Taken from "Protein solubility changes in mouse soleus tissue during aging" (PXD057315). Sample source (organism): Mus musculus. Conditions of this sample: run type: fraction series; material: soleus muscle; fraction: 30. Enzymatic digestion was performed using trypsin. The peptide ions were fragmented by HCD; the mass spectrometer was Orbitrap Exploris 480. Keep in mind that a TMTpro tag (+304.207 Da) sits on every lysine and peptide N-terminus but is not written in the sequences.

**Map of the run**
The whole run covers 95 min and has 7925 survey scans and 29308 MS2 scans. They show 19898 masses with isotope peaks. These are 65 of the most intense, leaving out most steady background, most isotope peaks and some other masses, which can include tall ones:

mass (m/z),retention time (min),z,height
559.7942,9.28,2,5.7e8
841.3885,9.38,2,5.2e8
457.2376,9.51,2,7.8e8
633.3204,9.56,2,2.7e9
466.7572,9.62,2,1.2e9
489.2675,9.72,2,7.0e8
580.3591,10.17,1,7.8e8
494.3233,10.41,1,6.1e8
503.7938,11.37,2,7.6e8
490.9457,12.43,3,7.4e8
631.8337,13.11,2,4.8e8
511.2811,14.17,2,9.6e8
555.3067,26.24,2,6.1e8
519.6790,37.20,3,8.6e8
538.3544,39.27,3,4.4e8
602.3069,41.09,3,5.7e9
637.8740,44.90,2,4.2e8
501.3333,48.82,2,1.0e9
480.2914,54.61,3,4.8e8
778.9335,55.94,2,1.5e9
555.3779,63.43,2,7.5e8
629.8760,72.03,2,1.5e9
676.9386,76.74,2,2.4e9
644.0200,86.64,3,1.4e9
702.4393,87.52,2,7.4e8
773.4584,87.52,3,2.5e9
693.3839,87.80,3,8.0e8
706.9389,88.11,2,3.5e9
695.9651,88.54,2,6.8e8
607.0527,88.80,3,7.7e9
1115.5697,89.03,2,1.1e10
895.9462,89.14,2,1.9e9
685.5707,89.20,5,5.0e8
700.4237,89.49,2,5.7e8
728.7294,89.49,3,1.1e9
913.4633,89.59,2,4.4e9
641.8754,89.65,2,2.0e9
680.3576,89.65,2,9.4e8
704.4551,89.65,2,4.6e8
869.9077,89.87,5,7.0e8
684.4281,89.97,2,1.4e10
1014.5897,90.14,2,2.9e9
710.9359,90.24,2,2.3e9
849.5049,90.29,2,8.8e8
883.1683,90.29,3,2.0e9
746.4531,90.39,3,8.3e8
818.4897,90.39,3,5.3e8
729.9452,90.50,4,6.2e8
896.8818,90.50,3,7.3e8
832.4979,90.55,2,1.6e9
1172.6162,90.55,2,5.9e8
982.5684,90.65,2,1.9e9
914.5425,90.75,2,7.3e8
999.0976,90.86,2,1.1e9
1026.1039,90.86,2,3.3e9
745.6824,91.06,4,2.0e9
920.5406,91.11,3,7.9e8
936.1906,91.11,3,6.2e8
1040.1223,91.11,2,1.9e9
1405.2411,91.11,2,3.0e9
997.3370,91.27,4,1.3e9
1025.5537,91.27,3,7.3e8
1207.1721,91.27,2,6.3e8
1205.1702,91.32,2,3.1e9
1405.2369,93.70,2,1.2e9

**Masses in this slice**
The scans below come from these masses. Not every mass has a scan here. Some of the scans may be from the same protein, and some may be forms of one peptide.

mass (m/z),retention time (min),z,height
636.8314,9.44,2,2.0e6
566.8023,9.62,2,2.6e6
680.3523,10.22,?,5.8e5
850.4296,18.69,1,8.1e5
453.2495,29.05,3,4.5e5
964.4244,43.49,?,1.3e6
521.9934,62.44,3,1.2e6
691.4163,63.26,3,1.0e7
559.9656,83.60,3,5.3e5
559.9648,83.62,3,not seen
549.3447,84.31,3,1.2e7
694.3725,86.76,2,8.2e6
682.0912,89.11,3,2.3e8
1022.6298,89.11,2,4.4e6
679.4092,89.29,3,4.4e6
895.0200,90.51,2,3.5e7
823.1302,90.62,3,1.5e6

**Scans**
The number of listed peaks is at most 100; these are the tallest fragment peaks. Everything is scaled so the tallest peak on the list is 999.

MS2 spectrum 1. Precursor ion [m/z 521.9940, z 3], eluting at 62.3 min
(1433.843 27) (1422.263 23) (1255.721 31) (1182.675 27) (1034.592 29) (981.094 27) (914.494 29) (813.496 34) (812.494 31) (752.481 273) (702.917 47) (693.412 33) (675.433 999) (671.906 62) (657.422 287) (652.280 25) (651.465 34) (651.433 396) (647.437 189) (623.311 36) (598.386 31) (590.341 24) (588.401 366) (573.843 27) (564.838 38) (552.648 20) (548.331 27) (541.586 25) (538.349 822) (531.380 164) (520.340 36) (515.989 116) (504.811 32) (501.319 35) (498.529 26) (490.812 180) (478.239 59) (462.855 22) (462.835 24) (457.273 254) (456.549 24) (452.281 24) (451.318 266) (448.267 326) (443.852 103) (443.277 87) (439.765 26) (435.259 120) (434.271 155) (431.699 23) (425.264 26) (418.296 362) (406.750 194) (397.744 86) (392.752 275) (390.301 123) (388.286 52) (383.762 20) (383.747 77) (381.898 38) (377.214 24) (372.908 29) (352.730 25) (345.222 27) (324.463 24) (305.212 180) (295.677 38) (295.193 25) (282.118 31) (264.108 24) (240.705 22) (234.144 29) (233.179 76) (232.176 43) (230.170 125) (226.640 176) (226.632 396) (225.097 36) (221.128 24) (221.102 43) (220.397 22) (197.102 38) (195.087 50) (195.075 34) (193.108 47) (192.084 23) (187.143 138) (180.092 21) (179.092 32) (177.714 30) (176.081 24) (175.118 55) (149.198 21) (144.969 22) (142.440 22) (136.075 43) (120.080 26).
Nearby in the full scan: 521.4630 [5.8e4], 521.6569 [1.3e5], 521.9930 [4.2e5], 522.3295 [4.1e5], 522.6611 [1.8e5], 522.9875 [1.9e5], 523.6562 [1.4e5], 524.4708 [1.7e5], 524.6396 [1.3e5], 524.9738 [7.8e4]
Best hit: LIGSHTISK
Confidence in the match: 99%
Peak identities: 451.318 is y1; 538.349 is y2; 651.433 is y3; 752.481 is y4; 573.843 is y8^2; 418.296 is b1; 531.380 is b2; 588.401 is b3; 675.433 is b4; 812.494 is b5; 406.750 is b5^2; 457.273 is b6^2; 520.340 is y2-H2O; 564.838 is y8-H2O^2; 657.422 is b4-H2O; 397.744 is b5-H2O^2; 448.267 is b6-H2O^2; 504.811 is b7-H2O^2; 548.331 is b8-H2O^2; 390.301 is a1; 647.437 is a4; 515.989 is parent-H2O^3; 197.102 is internal SH-CO; 225.097 is internal SH; 264.108 is internal GSH-H2O; 282.118 is internal GSH; 305.212 is tag ion

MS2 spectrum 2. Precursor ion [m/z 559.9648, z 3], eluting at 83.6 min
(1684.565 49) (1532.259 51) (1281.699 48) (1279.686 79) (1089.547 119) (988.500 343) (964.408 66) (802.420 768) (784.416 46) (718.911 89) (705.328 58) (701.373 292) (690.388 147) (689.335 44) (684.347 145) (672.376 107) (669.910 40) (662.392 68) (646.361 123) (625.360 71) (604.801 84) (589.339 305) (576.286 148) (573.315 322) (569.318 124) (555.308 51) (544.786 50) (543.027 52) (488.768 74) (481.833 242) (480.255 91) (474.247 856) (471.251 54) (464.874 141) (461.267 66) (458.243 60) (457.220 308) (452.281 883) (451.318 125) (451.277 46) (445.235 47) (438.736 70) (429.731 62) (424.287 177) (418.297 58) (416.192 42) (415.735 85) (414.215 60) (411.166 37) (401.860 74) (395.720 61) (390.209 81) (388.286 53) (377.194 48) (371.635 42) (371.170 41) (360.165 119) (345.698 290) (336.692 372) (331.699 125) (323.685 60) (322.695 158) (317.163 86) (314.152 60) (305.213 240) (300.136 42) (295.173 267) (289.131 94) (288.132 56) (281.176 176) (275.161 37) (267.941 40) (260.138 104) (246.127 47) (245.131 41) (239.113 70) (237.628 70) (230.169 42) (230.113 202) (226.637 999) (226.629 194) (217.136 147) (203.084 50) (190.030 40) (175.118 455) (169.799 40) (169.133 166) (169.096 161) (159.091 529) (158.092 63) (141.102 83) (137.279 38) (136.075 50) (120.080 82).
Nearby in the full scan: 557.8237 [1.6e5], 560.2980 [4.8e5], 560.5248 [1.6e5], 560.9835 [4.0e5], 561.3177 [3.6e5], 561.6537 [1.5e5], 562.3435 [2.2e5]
Best hit: FHTWTQVPAMR
Confidence in the match: 99%
Peak identities: 175.118 is y1; 377.194 is y3; 474.247 is y4; 237.628 is y4^2; 573.315 is y5; 701.373 is y6; 802.420 is y7; 988.500 is y8; 1089.547 is y9; 452.281 is b1; 589.339 is b2; 295.173 is b2^2; 690.388 is b3; 345.698 is b3^2; 438.736 is b4^2; 158.092 is y1-NH3; 289.131 is y2-NH3; 360.165 is y3-NH3; 457.220 is y4-NH3; 684.347 is y6-NH3; 784.416 is y7-H2O; 604.801 is y10-H2O^2; 672.376 is b3-H2O; 336.692 is b3-H2O^2; 429.731 is b4-H2O^2; 480.255 is b5-H2O^2; 424.287 is a1; 662.392 is a3; 141.102 is internal PA-CO; 169.096 is internal PA; 203.084 is internal AM; 230.113 is internal TQ; 239.113 is internal HT; 260.138 is internal TW-CO; 288.132 is internal TW; 300.136 is internal PAM; 416.192 is internal WTQ; 120.080 is Imm-F; 159.091 is Imm-W; 305.213 is tag ion

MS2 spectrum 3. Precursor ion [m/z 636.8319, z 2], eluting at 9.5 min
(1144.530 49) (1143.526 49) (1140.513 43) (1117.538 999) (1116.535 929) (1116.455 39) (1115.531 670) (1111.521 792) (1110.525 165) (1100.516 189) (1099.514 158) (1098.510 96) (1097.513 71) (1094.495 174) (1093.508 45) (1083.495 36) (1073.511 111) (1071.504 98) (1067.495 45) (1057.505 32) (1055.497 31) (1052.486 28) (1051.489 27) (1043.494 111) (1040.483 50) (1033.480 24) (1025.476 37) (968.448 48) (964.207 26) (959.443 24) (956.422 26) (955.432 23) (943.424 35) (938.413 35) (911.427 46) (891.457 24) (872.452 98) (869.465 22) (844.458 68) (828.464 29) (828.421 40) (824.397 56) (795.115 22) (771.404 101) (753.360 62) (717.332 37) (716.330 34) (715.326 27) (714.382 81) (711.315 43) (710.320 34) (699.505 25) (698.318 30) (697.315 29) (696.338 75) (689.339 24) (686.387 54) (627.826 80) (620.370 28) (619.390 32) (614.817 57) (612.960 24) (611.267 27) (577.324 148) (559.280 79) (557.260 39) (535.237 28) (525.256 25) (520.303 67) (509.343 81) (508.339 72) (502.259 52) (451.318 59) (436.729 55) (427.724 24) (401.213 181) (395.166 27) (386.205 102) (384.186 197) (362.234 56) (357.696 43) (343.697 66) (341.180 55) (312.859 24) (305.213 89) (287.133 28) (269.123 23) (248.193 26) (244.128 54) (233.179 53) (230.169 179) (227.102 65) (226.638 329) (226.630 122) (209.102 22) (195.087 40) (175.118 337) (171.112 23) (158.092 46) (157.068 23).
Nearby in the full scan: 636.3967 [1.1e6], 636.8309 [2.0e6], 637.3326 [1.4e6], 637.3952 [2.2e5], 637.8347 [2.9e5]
Best hit: GSAGHGTPER
Confidence in the match: 99%
Peak identities: 175.118 is y1; 401.213 is y3; 502.259 is y4; 559.280 is y5; 696.338 is y6; 753.360 is y7; 824.397 is y8; 911.427 is y9; 362.234 is b1; 520.303 is b3; 577.324 is b4; 714.382 is b5; 357.696 is b5^2; 771.404 is b6; 386.205 is b6^2; 872.452 is b7; 436.729 is b7^2; 158.092 is y1-NH3; 287.133 is y2-NH3; 384.186 is y3-NH3; 427.724 is b7-H2O^2; 686.387 is a5; 844.458 is a7; 627.826 is parent-H2O^2; 305.213 is tag ion

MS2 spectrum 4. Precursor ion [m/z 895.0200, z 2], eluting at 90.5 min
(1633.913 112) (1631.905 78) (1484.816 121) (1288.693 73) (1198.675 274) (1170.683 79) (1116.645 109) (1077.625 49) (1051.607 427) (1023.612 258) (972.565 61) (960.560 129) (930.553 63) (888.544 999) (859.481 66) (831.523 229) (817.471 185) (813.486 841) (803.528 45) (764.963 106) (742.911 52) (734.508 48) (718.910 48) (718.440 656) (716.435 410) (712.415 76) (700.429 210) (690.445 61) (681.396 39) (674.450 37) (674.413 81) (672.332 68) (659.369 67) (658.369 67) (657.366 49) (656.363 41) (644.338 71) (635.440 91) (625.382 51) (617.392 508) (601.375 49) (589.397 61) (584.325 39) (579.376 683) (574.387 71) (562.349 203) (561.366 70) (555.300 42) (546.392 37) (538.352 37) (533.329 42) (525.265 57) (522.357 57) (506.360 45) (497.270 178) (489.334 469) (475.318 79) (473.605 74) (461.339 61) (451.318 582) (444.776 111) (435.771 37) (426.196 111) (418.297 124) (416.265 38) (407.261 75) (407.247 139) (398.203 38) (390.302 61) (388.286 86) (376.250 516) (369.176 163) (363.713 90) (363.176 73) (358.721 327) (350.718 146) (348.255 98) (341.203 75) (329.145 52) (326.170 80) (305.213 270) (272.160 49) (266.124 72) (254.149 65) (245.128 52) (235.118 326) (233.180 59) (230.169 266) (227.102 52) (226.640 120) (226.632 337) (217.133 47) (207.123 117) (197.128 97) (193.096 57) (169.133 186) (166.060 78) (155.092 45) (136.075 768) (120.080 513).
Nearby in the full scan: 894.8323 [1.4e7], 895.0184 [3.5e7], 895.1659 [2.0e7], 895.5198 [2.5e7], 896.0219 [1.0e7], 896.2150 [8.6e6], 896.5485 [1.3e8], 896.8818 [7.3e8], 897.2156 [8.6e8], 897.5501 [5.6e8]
Best hit: LGVQDLFSSSK
Confidence in the match: 90%
Peak identities: 451.318 is y1; 538.352 is y2; 625.382 is y3; 712.415 is y4; 859.481 is y5; 972.565 is y6; 418.297 is b1; 475.318 is b2; 574.387 is b3; 817.471 is b5; 930.553 is b6; 1077.625 is b7; 390.302 is a1; 546.392 is a3; 120.080 is Imm-F; 305.213 is tag ion

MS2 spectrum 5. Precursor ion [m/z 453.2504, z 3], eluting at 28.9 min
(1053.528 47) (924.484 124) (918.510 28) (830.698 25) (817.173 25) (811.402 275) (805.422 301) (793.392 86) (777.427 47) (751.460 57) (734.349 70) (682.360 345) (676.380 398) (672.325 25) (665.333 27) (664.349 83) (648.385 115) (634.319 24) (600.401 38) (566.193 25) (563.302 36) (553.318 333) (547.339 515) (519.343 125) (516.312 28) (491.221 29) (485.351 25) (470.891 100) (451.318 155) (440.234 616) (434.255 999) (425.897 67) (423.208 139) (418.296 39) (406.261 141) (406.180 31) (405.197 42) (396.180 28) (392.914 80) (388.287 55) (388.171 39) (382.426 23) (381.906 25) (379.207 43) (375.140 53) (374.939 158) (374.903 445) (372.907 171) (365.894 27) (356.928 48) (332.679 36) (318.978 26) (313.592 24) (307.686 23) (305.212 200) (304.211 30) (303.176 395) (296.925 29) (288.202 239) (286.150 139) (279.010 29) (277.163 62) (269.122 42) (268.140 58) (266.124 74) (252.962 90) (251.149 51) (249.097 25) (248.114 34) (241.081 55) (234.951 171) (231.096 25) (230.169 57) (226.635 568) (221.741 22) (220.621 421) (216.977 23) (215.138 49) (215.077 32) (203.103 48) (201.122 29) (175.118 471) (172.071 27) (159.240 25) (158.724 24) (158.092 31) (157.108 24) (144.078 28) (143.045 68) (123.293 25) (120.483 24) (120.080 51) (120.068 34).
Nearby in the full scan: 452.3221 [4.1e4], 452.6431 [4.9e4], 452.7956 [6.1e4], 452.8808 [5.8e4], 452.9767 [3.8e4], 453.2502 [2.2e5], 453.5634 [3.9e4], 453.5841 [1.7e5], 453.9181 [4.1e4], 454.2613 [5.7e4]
Best hit: EIEELHQR
Confidence in the match: 99%
Peak identities: 175.118 is y1; 303.176 is y2; 440.234 is y3; 220.621 is y3^2; 553.318 is y4; 277.163 is y4^2; 682.360 is y5; 811.402 is y6; 924.484 is y7; 434.255 is b1; 547.339 is b2; 676.380 is b3; 805.422 is b4; 918.510 is b5; 157.108 is y1-H2O; 158.092 is y1-NH3; 286.150 is y2-NH3; 423.208 is y3-NH3; 664.349 is y5-H2O; 665.333 is y5-NH3; 332.679 is y5-H2O^2; 793.392 is y6-H2O; 406.261 is a1; 519.343 is a2; 648.385 is a3; 777.427 is a4; 251.149 is internal LH; 266.124 is internal HQ; 379.207 is internal LHQ; 305.212 is tag ion

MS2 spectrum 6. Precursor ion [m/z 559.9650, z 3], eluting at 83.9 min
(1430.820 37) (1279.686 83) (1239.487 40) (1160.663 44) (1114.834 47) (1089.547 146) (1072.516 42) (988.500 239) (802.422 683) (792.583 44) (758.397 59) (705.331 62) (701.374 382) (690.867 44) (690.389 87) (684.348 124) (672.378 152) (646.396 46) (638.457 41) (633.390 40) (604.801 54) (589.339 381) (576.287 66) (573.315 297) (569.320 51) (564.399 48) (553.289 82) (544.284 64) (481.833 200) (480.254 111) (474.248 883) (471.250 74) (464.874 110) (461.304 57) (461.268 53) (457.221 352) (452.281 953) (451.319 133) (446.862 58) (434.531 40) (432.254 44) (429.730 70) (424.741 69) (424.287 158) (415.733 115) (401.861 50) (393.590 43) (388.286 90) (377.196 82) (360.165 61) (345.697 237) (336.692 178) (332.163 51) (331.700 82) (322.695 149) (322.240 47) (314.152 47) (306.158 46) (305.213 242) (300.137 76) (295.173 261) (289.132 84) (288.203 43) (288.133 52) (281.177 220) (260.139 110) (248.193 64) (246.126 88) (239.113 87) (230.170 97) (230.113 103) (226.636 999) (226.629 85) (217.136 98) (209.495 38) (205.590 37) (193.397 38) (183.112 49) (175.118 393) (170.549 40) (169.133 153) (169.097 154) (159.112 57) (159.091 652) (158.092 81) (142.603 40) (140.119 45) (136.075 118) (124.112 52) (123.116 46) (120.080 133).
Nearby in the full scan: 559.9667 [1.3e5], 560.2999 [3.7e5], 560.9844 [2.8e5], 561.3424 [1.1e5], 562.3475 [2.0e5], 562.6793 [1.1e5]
Same precursor as scan 2 and at about the same time. Recurring here: scan 2's y1, y3, y4, y5, y6, y7, y8 and y9.
Best hit: FHTWTQVPAMR
Confidence in the match: 99%
Peak identities: 175.118 is y1; 306.158 is y2; 377.196 is y3; 474.248 is y4; 573.315 is y5; 701.374 is y6; 802.422 is y7; 988.500 is y8; 1089.547 is y9; 452.281 is b1; 589.339 is b2; 295.173 is b2^2; 690.389 is b3; 345.697 is b3^2; 553.289 is b6^2; 158.092 is y1-NH3; 289.132 is y2-NH3; 360.165 is y3-NH3; 457.221 is y4-NH3; 684.348 is y6-NH3; 1072.516 is y9-NH3; 604.801 is y10-H2O^2; 672.378 is b3-H2O; 336.692 is b3-H2O^2; 429.730 is b4-H2O^2; 480.254 is b5-H2O^2; 544.284 is b6-H2O^2; 424.287 is a1; 169.097 is internal PA; 230.113 is internal TQ; 239.113 is internal HT; 260.139 is internal TW-CO; 288.133 is internal TW; 300.137 is internal PAM; 120.080 is Imm-F; 159.091 is Imm-W; 305.213 is tag ion

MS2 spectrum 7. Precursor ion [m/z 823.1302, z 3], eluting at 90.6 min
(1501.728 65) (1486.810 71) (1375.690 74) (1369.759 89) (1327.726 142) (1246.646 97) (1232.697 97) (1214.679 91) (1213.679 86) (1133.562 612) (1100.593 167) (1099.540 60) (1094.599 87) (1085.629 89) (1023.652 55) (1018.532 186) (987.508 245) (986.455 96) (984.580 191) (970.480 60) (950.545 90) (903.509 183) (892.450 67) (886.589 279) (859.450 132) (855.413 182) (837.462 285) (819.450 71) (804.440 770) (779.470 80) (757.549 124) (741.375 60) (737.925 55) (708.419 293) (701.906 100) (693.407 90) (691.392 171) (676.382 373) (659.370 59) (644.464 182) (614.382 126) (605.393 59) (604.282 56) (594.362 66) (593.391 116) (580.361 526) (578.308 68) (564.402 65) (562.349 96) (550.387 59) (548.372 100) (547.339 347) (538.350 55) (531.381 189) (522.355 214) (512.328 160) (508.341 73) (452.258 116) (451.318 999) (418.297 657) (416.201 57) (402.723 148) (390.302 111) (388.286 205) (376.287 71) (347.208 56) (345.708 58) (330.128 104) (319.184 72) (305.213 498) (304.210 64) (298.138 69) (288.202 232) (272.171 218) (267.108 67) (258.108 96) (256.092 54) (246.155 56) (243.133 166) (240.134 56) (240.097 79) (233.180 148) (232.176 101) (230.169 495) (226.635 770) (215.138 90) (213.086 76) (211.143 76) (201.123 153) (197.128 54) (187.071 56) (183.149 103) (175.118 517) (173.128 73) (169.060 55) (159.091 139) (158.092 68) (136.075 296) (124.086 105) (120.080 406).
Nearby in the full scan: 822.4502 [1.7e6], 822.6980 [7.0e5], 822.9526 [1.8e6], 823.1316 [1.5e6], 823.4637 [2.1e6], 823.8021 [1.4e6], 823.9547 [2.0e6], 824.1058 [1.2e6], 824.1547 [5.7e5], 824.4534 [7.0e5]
Best hit: LIILEHYSQASEWAAK
Confidence in the match: 99%
Peak identities: 451.318 is y1; 522.355 is y2; 593.391 is y3; 779.470 is y4; 418.297 is b1; 531.381 is b2; 644.464 is b3; 757.549 is b4; 886.589 is b5; 1023.652 is b6; 512.328 is b6^2; 390.302 is a1; 136.075 is Imm-Y; 159.091 is Imm-W; 305.213 is tag ion

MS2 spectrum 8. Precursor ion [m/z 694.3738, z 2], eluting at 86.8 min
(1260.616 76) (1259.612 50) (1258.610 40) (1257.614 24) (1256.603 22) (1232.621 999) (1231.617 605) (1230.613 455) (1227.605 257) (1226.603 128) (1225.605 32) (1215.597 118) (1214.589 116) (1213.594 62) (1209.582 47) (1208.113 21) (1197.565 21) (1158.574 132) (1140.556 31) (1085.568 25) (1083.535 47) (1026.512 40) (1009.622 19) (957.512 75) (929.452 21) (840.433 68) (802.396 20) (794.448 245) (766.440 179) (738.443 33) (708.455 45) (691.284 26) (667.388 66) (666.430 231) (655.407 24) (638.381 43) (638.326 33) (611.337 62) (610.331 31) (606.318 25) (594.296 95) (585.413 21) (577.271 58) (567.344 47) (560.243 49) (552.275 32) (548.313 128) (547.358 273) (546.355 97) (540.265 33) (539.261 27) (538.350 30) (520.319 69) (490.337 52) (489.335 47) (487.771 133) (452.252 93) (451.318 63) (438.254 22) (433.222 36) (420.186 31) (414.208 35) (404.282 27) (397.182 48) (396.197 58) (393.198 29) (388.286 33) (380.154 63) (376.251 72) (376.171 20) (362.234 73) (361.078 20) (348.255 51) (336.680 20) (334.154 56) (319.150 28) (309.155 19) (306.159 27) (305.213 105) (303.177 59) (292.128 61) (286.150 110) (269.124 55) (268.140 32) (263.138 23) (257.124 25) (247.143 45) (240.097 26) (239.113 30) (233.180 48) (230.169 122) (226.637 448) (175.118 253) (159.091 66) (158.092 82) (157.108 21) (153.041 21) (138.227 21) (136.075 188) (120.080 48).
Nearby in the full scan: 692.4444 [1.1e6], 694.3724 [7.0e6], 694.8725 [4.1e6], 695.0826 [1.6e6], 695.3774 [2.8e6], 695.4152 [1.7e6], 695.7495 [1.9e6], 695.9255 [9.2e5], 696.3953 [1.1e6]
Best hit: GWFVYQQR
Confidence in the match: 99%
Peak identities: 175.118 is y1; 303.177 is y2; 594.296 is y4; 840.433 is y6; 1026.512 is y7; 362.234 is b1; 548.313 is b2; 794.448 is b4; 957.512 is b5; 1085.568 is b6; 157.108 is y1-H2O; 158.092 is y1-NH3; 286.150 is y2-NH3; 414.208 is y3-NH3; 577.271 is y4-NH3; 520.319 is a2; 667.388 is a3; 420.186 is internal YQQ; 433.222 is internal WFV; 120.080 is Imm-F; 136.075 is Imm-Y; 159.091 is Imm-W; 305.213 is tag ion
Likely co-fragmented peptide: VYAQHAVSTLGISK, charge 3, m/z 694.74; its peaks: 451.318 is y1; 538.350 is y2; 567.344 is b2; 638.381 is b3; 708.455 is y4; 766.440 is b4; 1009.622 is y7

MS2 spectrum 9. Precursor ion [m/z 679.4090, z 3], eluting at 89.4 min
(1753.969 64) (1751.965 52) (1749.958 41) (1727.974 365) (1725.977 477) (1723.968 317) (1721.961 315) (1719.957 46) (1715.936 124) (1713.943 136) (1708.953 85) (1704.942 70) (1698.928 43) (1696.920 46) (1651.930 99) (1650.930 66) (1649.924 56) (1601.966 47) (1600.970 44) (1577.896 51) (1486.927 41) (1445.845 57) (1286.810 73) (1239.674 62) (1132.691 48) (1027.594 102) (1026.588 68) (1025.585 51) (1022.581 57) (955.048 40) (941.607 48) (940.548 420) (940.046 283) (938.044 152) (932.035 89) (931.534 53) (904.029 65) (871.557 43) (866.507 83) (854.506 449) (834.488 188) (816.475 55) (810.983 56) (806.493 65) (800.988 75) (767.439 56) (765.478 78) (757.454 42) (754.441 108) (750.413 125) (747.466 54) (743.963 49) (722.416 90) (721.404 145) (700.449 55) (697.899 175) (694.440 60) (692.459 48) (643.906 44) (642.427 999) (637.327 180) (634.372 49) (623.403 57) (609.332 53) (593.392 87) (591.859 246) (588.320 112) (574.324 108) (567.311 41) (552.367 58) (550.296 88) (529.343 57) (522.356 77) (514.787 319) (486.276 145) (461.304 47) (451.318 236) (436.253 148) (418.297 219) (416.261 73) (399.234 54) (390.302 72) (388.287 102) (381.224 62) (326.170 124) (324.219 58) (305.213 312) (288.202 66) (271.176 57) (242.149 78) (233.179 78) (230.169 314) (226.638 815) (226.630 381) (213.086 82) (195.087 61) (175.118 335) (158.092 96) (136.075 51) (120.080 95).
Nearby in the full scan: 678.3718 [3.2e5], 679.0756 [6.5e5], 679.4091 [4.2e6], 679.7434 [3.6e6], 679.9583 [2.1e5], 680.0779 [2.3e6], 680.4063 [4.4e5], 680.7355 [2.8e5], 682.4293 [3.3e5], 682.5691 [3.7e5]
Best hit: MNSIKPDLIQLR
Confidence in the match: 99%
Peak identities: 175.118 is y1; 288.202 is y2; 416.261 is y3; 529.343 is y4; 642.427 is y5; 757.454 is y6; 854.506 is y7; 1286.810 is y8; 643.906 is y8^2; 700.449 is y9^2; 1486.927 is y10; 743.963 is y10^2; 1600.970 is y11; 800.988 is y11^2; 436.253 is b1; 550.296 is b2; 637.327 is b3; 750.413 is b4; 591.859 is b5^2; 697.899 is b7^2; 754.441 is b8^2; 810.983 is b9^2; 158.092 is y1-NH3; 271.176 is y2-NH3; 399.234 is y3-NH3; 609.332 is a3; 722.416 is a4; 326.170 is internal PDL; 567.311 is internal PDLIQ; 747.466 is internal NSIK; 305.213 is tag ion; 1601.966 is y11 isotope
Likely co-fragmented peptide: SLESLHGFVAAATK, charge 3, m/z 680.40; its peaks: 451.318 is y1; 552.367 is y2; 623.403 is y3; 634.372 is b3; 694.440 is y4; 721.404 is b4; 765.478 is y5; 834.488 is b5

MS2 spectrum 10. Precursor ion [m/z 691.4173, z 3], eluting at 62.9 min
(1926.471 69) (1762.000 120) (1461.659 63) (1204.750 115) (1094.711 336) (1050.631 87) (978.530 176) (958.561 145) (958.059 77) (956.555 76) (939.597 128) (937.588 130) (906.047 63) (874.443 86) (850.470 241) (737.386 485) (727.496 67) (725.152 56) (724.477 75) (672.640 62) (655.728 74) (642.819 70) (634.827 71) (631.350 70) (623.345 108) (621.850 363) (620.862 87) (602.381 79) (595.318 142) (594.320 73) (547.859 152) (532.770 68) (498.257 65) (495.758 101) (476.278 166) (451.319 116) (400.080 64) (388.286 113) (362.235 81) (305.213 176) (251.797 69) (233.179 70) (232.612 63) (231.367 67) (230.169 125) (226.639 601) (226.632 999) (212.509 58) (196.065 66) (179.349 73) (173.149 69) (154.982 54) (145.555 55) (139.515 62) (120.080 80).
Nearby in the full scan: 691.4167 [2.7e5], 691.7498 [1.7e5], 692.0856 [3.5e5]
Best hit: GNFNIQPNKK
Confidence in the match: 99%
Peak identities: 451.319 is y1; 1094.711 is y4; 547.859 is y4^2; 362.235 is b1; 476.278 is b2; 623.345 is b3; 737.386 is b4; 850.470 is b5; 978.530 is b6; 120.080 is Imm-F; 305.213 is tag ion

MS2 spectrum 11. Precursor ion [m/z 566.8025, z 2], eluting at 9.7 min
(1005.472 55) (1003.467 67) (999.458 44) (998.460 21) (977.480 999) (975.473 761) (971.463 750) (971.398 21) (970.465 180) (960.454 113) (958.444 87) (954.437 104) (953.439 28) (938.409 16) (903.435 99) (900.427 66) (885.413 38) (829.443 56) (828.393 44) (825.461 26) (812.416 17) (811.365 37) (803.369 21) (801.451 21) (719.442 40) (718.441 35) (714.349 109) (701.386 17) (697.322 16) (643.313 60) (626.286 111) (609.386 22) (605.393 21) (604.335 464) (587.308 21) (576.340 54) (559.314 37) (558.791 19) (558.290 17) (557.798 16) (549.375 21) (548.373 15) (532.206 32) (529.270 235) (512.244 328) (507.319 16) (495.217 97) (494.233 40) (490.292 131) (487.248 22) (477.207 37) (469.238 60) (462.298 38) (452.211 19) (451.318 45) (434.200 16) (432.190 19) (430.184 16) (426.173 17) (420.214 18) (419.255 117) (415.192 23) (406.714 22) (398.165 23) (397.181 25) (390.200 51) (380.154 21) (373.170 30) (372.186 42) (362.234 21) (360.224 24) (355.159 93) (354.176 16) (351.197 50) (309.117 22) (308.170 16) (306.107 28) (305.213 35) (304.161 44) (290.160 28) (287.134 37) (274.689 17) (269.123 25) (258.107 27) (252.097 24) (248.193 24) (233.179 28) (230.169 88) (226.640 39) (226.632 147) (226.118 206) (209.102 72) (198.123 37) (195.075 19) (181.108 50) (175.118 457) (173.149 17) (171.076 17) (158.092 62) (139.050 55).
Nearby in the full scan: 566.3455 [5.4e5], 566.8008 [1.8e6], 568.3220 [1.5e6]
Best hit: NANPQER
Confidence in the match: 99%
Peak identities: 175.118 is y1; 304.161 is y2; 529.270 is y4; 643.313 is y5; 714.349 is y6; 419.255 is b1; 490.292 is b2; 604.335 is b3; 701.386 is b4; 829.443 is b5; 158.092 is y1-NH3; 287.134 is y2-NH3; 415.192 is y3-NH3; 512.244 is y4-NH3; 626.286 is y5-NH3; 697.322 is y6-NH3; 587.308 is b3-NH3; 812.416 is b5-NH3; 462.298 is a2; 576.340 is a3; 801.451 is a5; 557.798 is parent-H2O^2; 558.290 is parent-NH3^2; 355.159 is internal PQE; 305.213 is tag ion; 558.791 is parent-NH3^2 isotope

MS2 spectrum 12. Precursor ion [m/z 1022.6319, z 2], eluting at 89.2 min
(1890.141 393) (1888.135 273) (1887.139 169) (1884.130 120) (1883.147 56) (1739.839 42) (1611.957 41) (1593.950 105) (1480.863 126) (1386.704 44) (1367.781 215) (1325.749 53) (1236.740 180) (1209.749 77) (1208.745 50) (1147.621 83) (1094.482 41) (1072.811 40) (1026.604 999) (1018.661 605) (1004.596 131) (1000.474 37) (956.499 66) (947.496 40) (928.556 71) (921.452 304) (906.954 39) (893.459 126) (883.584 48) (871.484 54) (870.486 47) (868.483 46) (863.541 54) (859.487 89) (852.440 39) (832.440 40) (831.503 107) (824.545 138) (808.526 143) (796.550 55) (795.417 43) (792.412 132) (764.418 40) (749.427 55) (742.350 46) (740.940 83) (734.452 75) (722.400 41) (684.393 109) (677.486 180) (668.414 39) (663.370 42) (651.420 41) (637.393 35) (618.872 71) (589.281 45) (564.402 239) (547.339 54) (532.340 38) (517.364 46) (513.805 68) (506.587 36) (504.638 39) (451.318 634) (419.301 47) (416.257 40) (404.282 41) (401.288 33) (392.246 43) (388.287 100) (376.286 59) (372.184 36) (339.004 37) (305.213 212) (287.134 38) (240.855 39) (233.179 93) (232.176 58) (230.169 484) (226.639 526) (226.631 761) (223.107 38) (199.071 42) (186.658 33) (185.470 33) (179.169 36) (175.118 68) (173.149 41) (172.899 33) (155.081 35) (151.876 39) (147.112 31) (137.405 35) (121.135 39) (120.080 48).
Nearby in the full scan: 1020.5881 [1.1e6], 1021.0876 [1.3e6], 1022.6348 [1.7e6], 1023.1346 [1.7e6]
Best hit: SKSDPIMLLK
Confidence in the match: 99%
Peak identities: 451.318 is y1; 564.402 is y2; 677.486 is y3; 808.526 is y4; 1018.661 is y6; 392.246 is b1; 824.545 is b2; 1026.604 is b4; 1236.740 is b6; 618.872 is b6^2; 1367.781 is b7; 684.393 is b7^2; 1480.863 is b8; 740.940 is b8^2; 1593.950 is b9; 796.550 is a2; 883.584 is a3; 1208.745 is a6; 305.213 is tag ion

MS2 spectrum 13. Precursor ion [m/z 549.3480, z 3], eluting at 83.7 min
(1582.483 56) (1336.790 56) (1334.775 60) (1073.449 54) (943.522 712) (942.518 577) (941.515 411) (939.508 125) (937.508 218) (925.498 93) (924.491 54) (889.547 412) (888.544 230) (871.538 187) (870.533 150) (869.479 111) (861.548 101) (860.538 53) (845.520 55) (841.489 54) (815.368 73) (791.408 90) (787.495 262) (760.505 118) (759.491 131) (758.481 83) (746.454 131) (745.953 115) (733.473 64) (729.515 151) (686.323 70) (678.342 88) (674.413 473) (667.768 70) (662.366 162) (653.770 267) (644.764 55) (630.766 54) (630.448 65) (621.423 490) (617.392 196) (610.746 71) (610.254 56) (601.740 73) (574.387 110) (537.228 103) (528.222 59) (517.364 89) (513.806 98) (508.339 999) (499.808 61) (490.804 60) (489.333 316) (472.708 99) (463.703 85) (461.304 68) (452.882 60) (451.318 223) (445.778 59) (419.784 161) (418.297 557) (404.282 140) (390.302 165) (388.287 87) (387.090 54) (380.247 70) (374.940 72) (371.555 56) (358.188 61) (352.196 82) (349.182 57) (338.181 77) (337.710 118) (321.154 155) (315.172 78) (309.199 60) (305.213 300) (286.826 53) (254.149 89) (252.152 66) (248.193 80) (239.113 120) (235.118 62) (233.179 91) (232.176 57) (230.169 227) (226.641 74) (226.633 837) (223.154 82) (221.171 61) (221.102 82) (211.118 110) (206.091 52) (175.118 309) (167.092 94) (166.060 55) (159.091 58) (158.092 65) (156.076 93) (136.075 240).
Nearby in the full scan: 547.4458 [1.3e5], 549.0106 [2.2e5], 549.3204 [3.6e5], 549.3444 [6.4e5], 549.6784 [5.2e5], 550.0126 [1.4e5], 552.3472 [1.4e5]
Best hit: LAQGLTHLGK
Confidence in the match: 90%
Peak identities: 451.318 is y1; 508.339 is y2; 621.423 is y3; 758.481 is y4; 418.297 is b1; 489.333 is b2; 617.392 is b3; 674.413 is b4; 787.495 is b5; 888.544 is b6; 870.533 is b6-H2O; 390.302 is a1; 352.196 is internal LTH; 305.213 is tag ion

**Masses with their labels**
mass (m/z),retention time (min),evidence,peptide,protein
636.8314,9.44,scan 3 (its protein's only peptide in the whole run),GSAGHGTPER,Xirp1 (rests on one peptide)
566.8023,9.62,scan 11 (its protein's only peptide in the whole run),NANPQER,Scin (rests on one peptide)
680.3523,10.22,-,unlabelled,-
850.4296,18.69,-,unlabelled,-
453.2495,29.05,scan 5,EIEELHQR,Stk3
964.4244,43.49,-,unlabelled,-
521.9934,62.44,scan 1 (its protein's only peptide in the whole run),LIGSHTISK,Ubr4 (rests on one peptide)
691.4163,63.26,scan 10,GNFNIQPNKK,Cyb5r1
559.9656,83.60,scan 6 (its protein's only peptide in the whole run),FHTWTQVPAMR,Klhl34 (rests on one peptide)
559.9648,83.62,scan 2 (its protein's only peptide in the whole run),FHTWTQVPAMR,Klhl34 (rests on one peptide)
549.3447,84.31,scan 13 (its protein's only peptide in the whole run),LAQGLTHLGK,Psmd2 (rests on one peptide)
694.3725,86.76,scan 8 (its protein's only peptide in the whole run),GWFVYQQR,Ide (rests on one peptide)
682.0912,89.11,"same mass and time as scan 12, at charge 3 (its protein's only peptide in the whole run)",SKSDPIMLLK,Pdha1 (rests on one peptide)
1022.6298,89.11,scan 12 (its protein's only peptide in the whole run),SKSDPIMLLK,Pdha1 (rests on one peptide)
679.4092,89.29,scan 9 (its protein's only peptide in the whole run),MNSIKPDLIQLR,Pik3r3 (or a close relative) (rests on one peptide)
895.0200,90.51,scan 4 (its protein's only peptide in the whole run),LGVQDLFSSSK,Serpinb1a (or a close relative) (rests on one peptide)
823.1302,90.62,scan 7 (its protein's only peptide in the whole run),LIILEHYSQASEWAAK,Gnpda1 (rests on one peptide)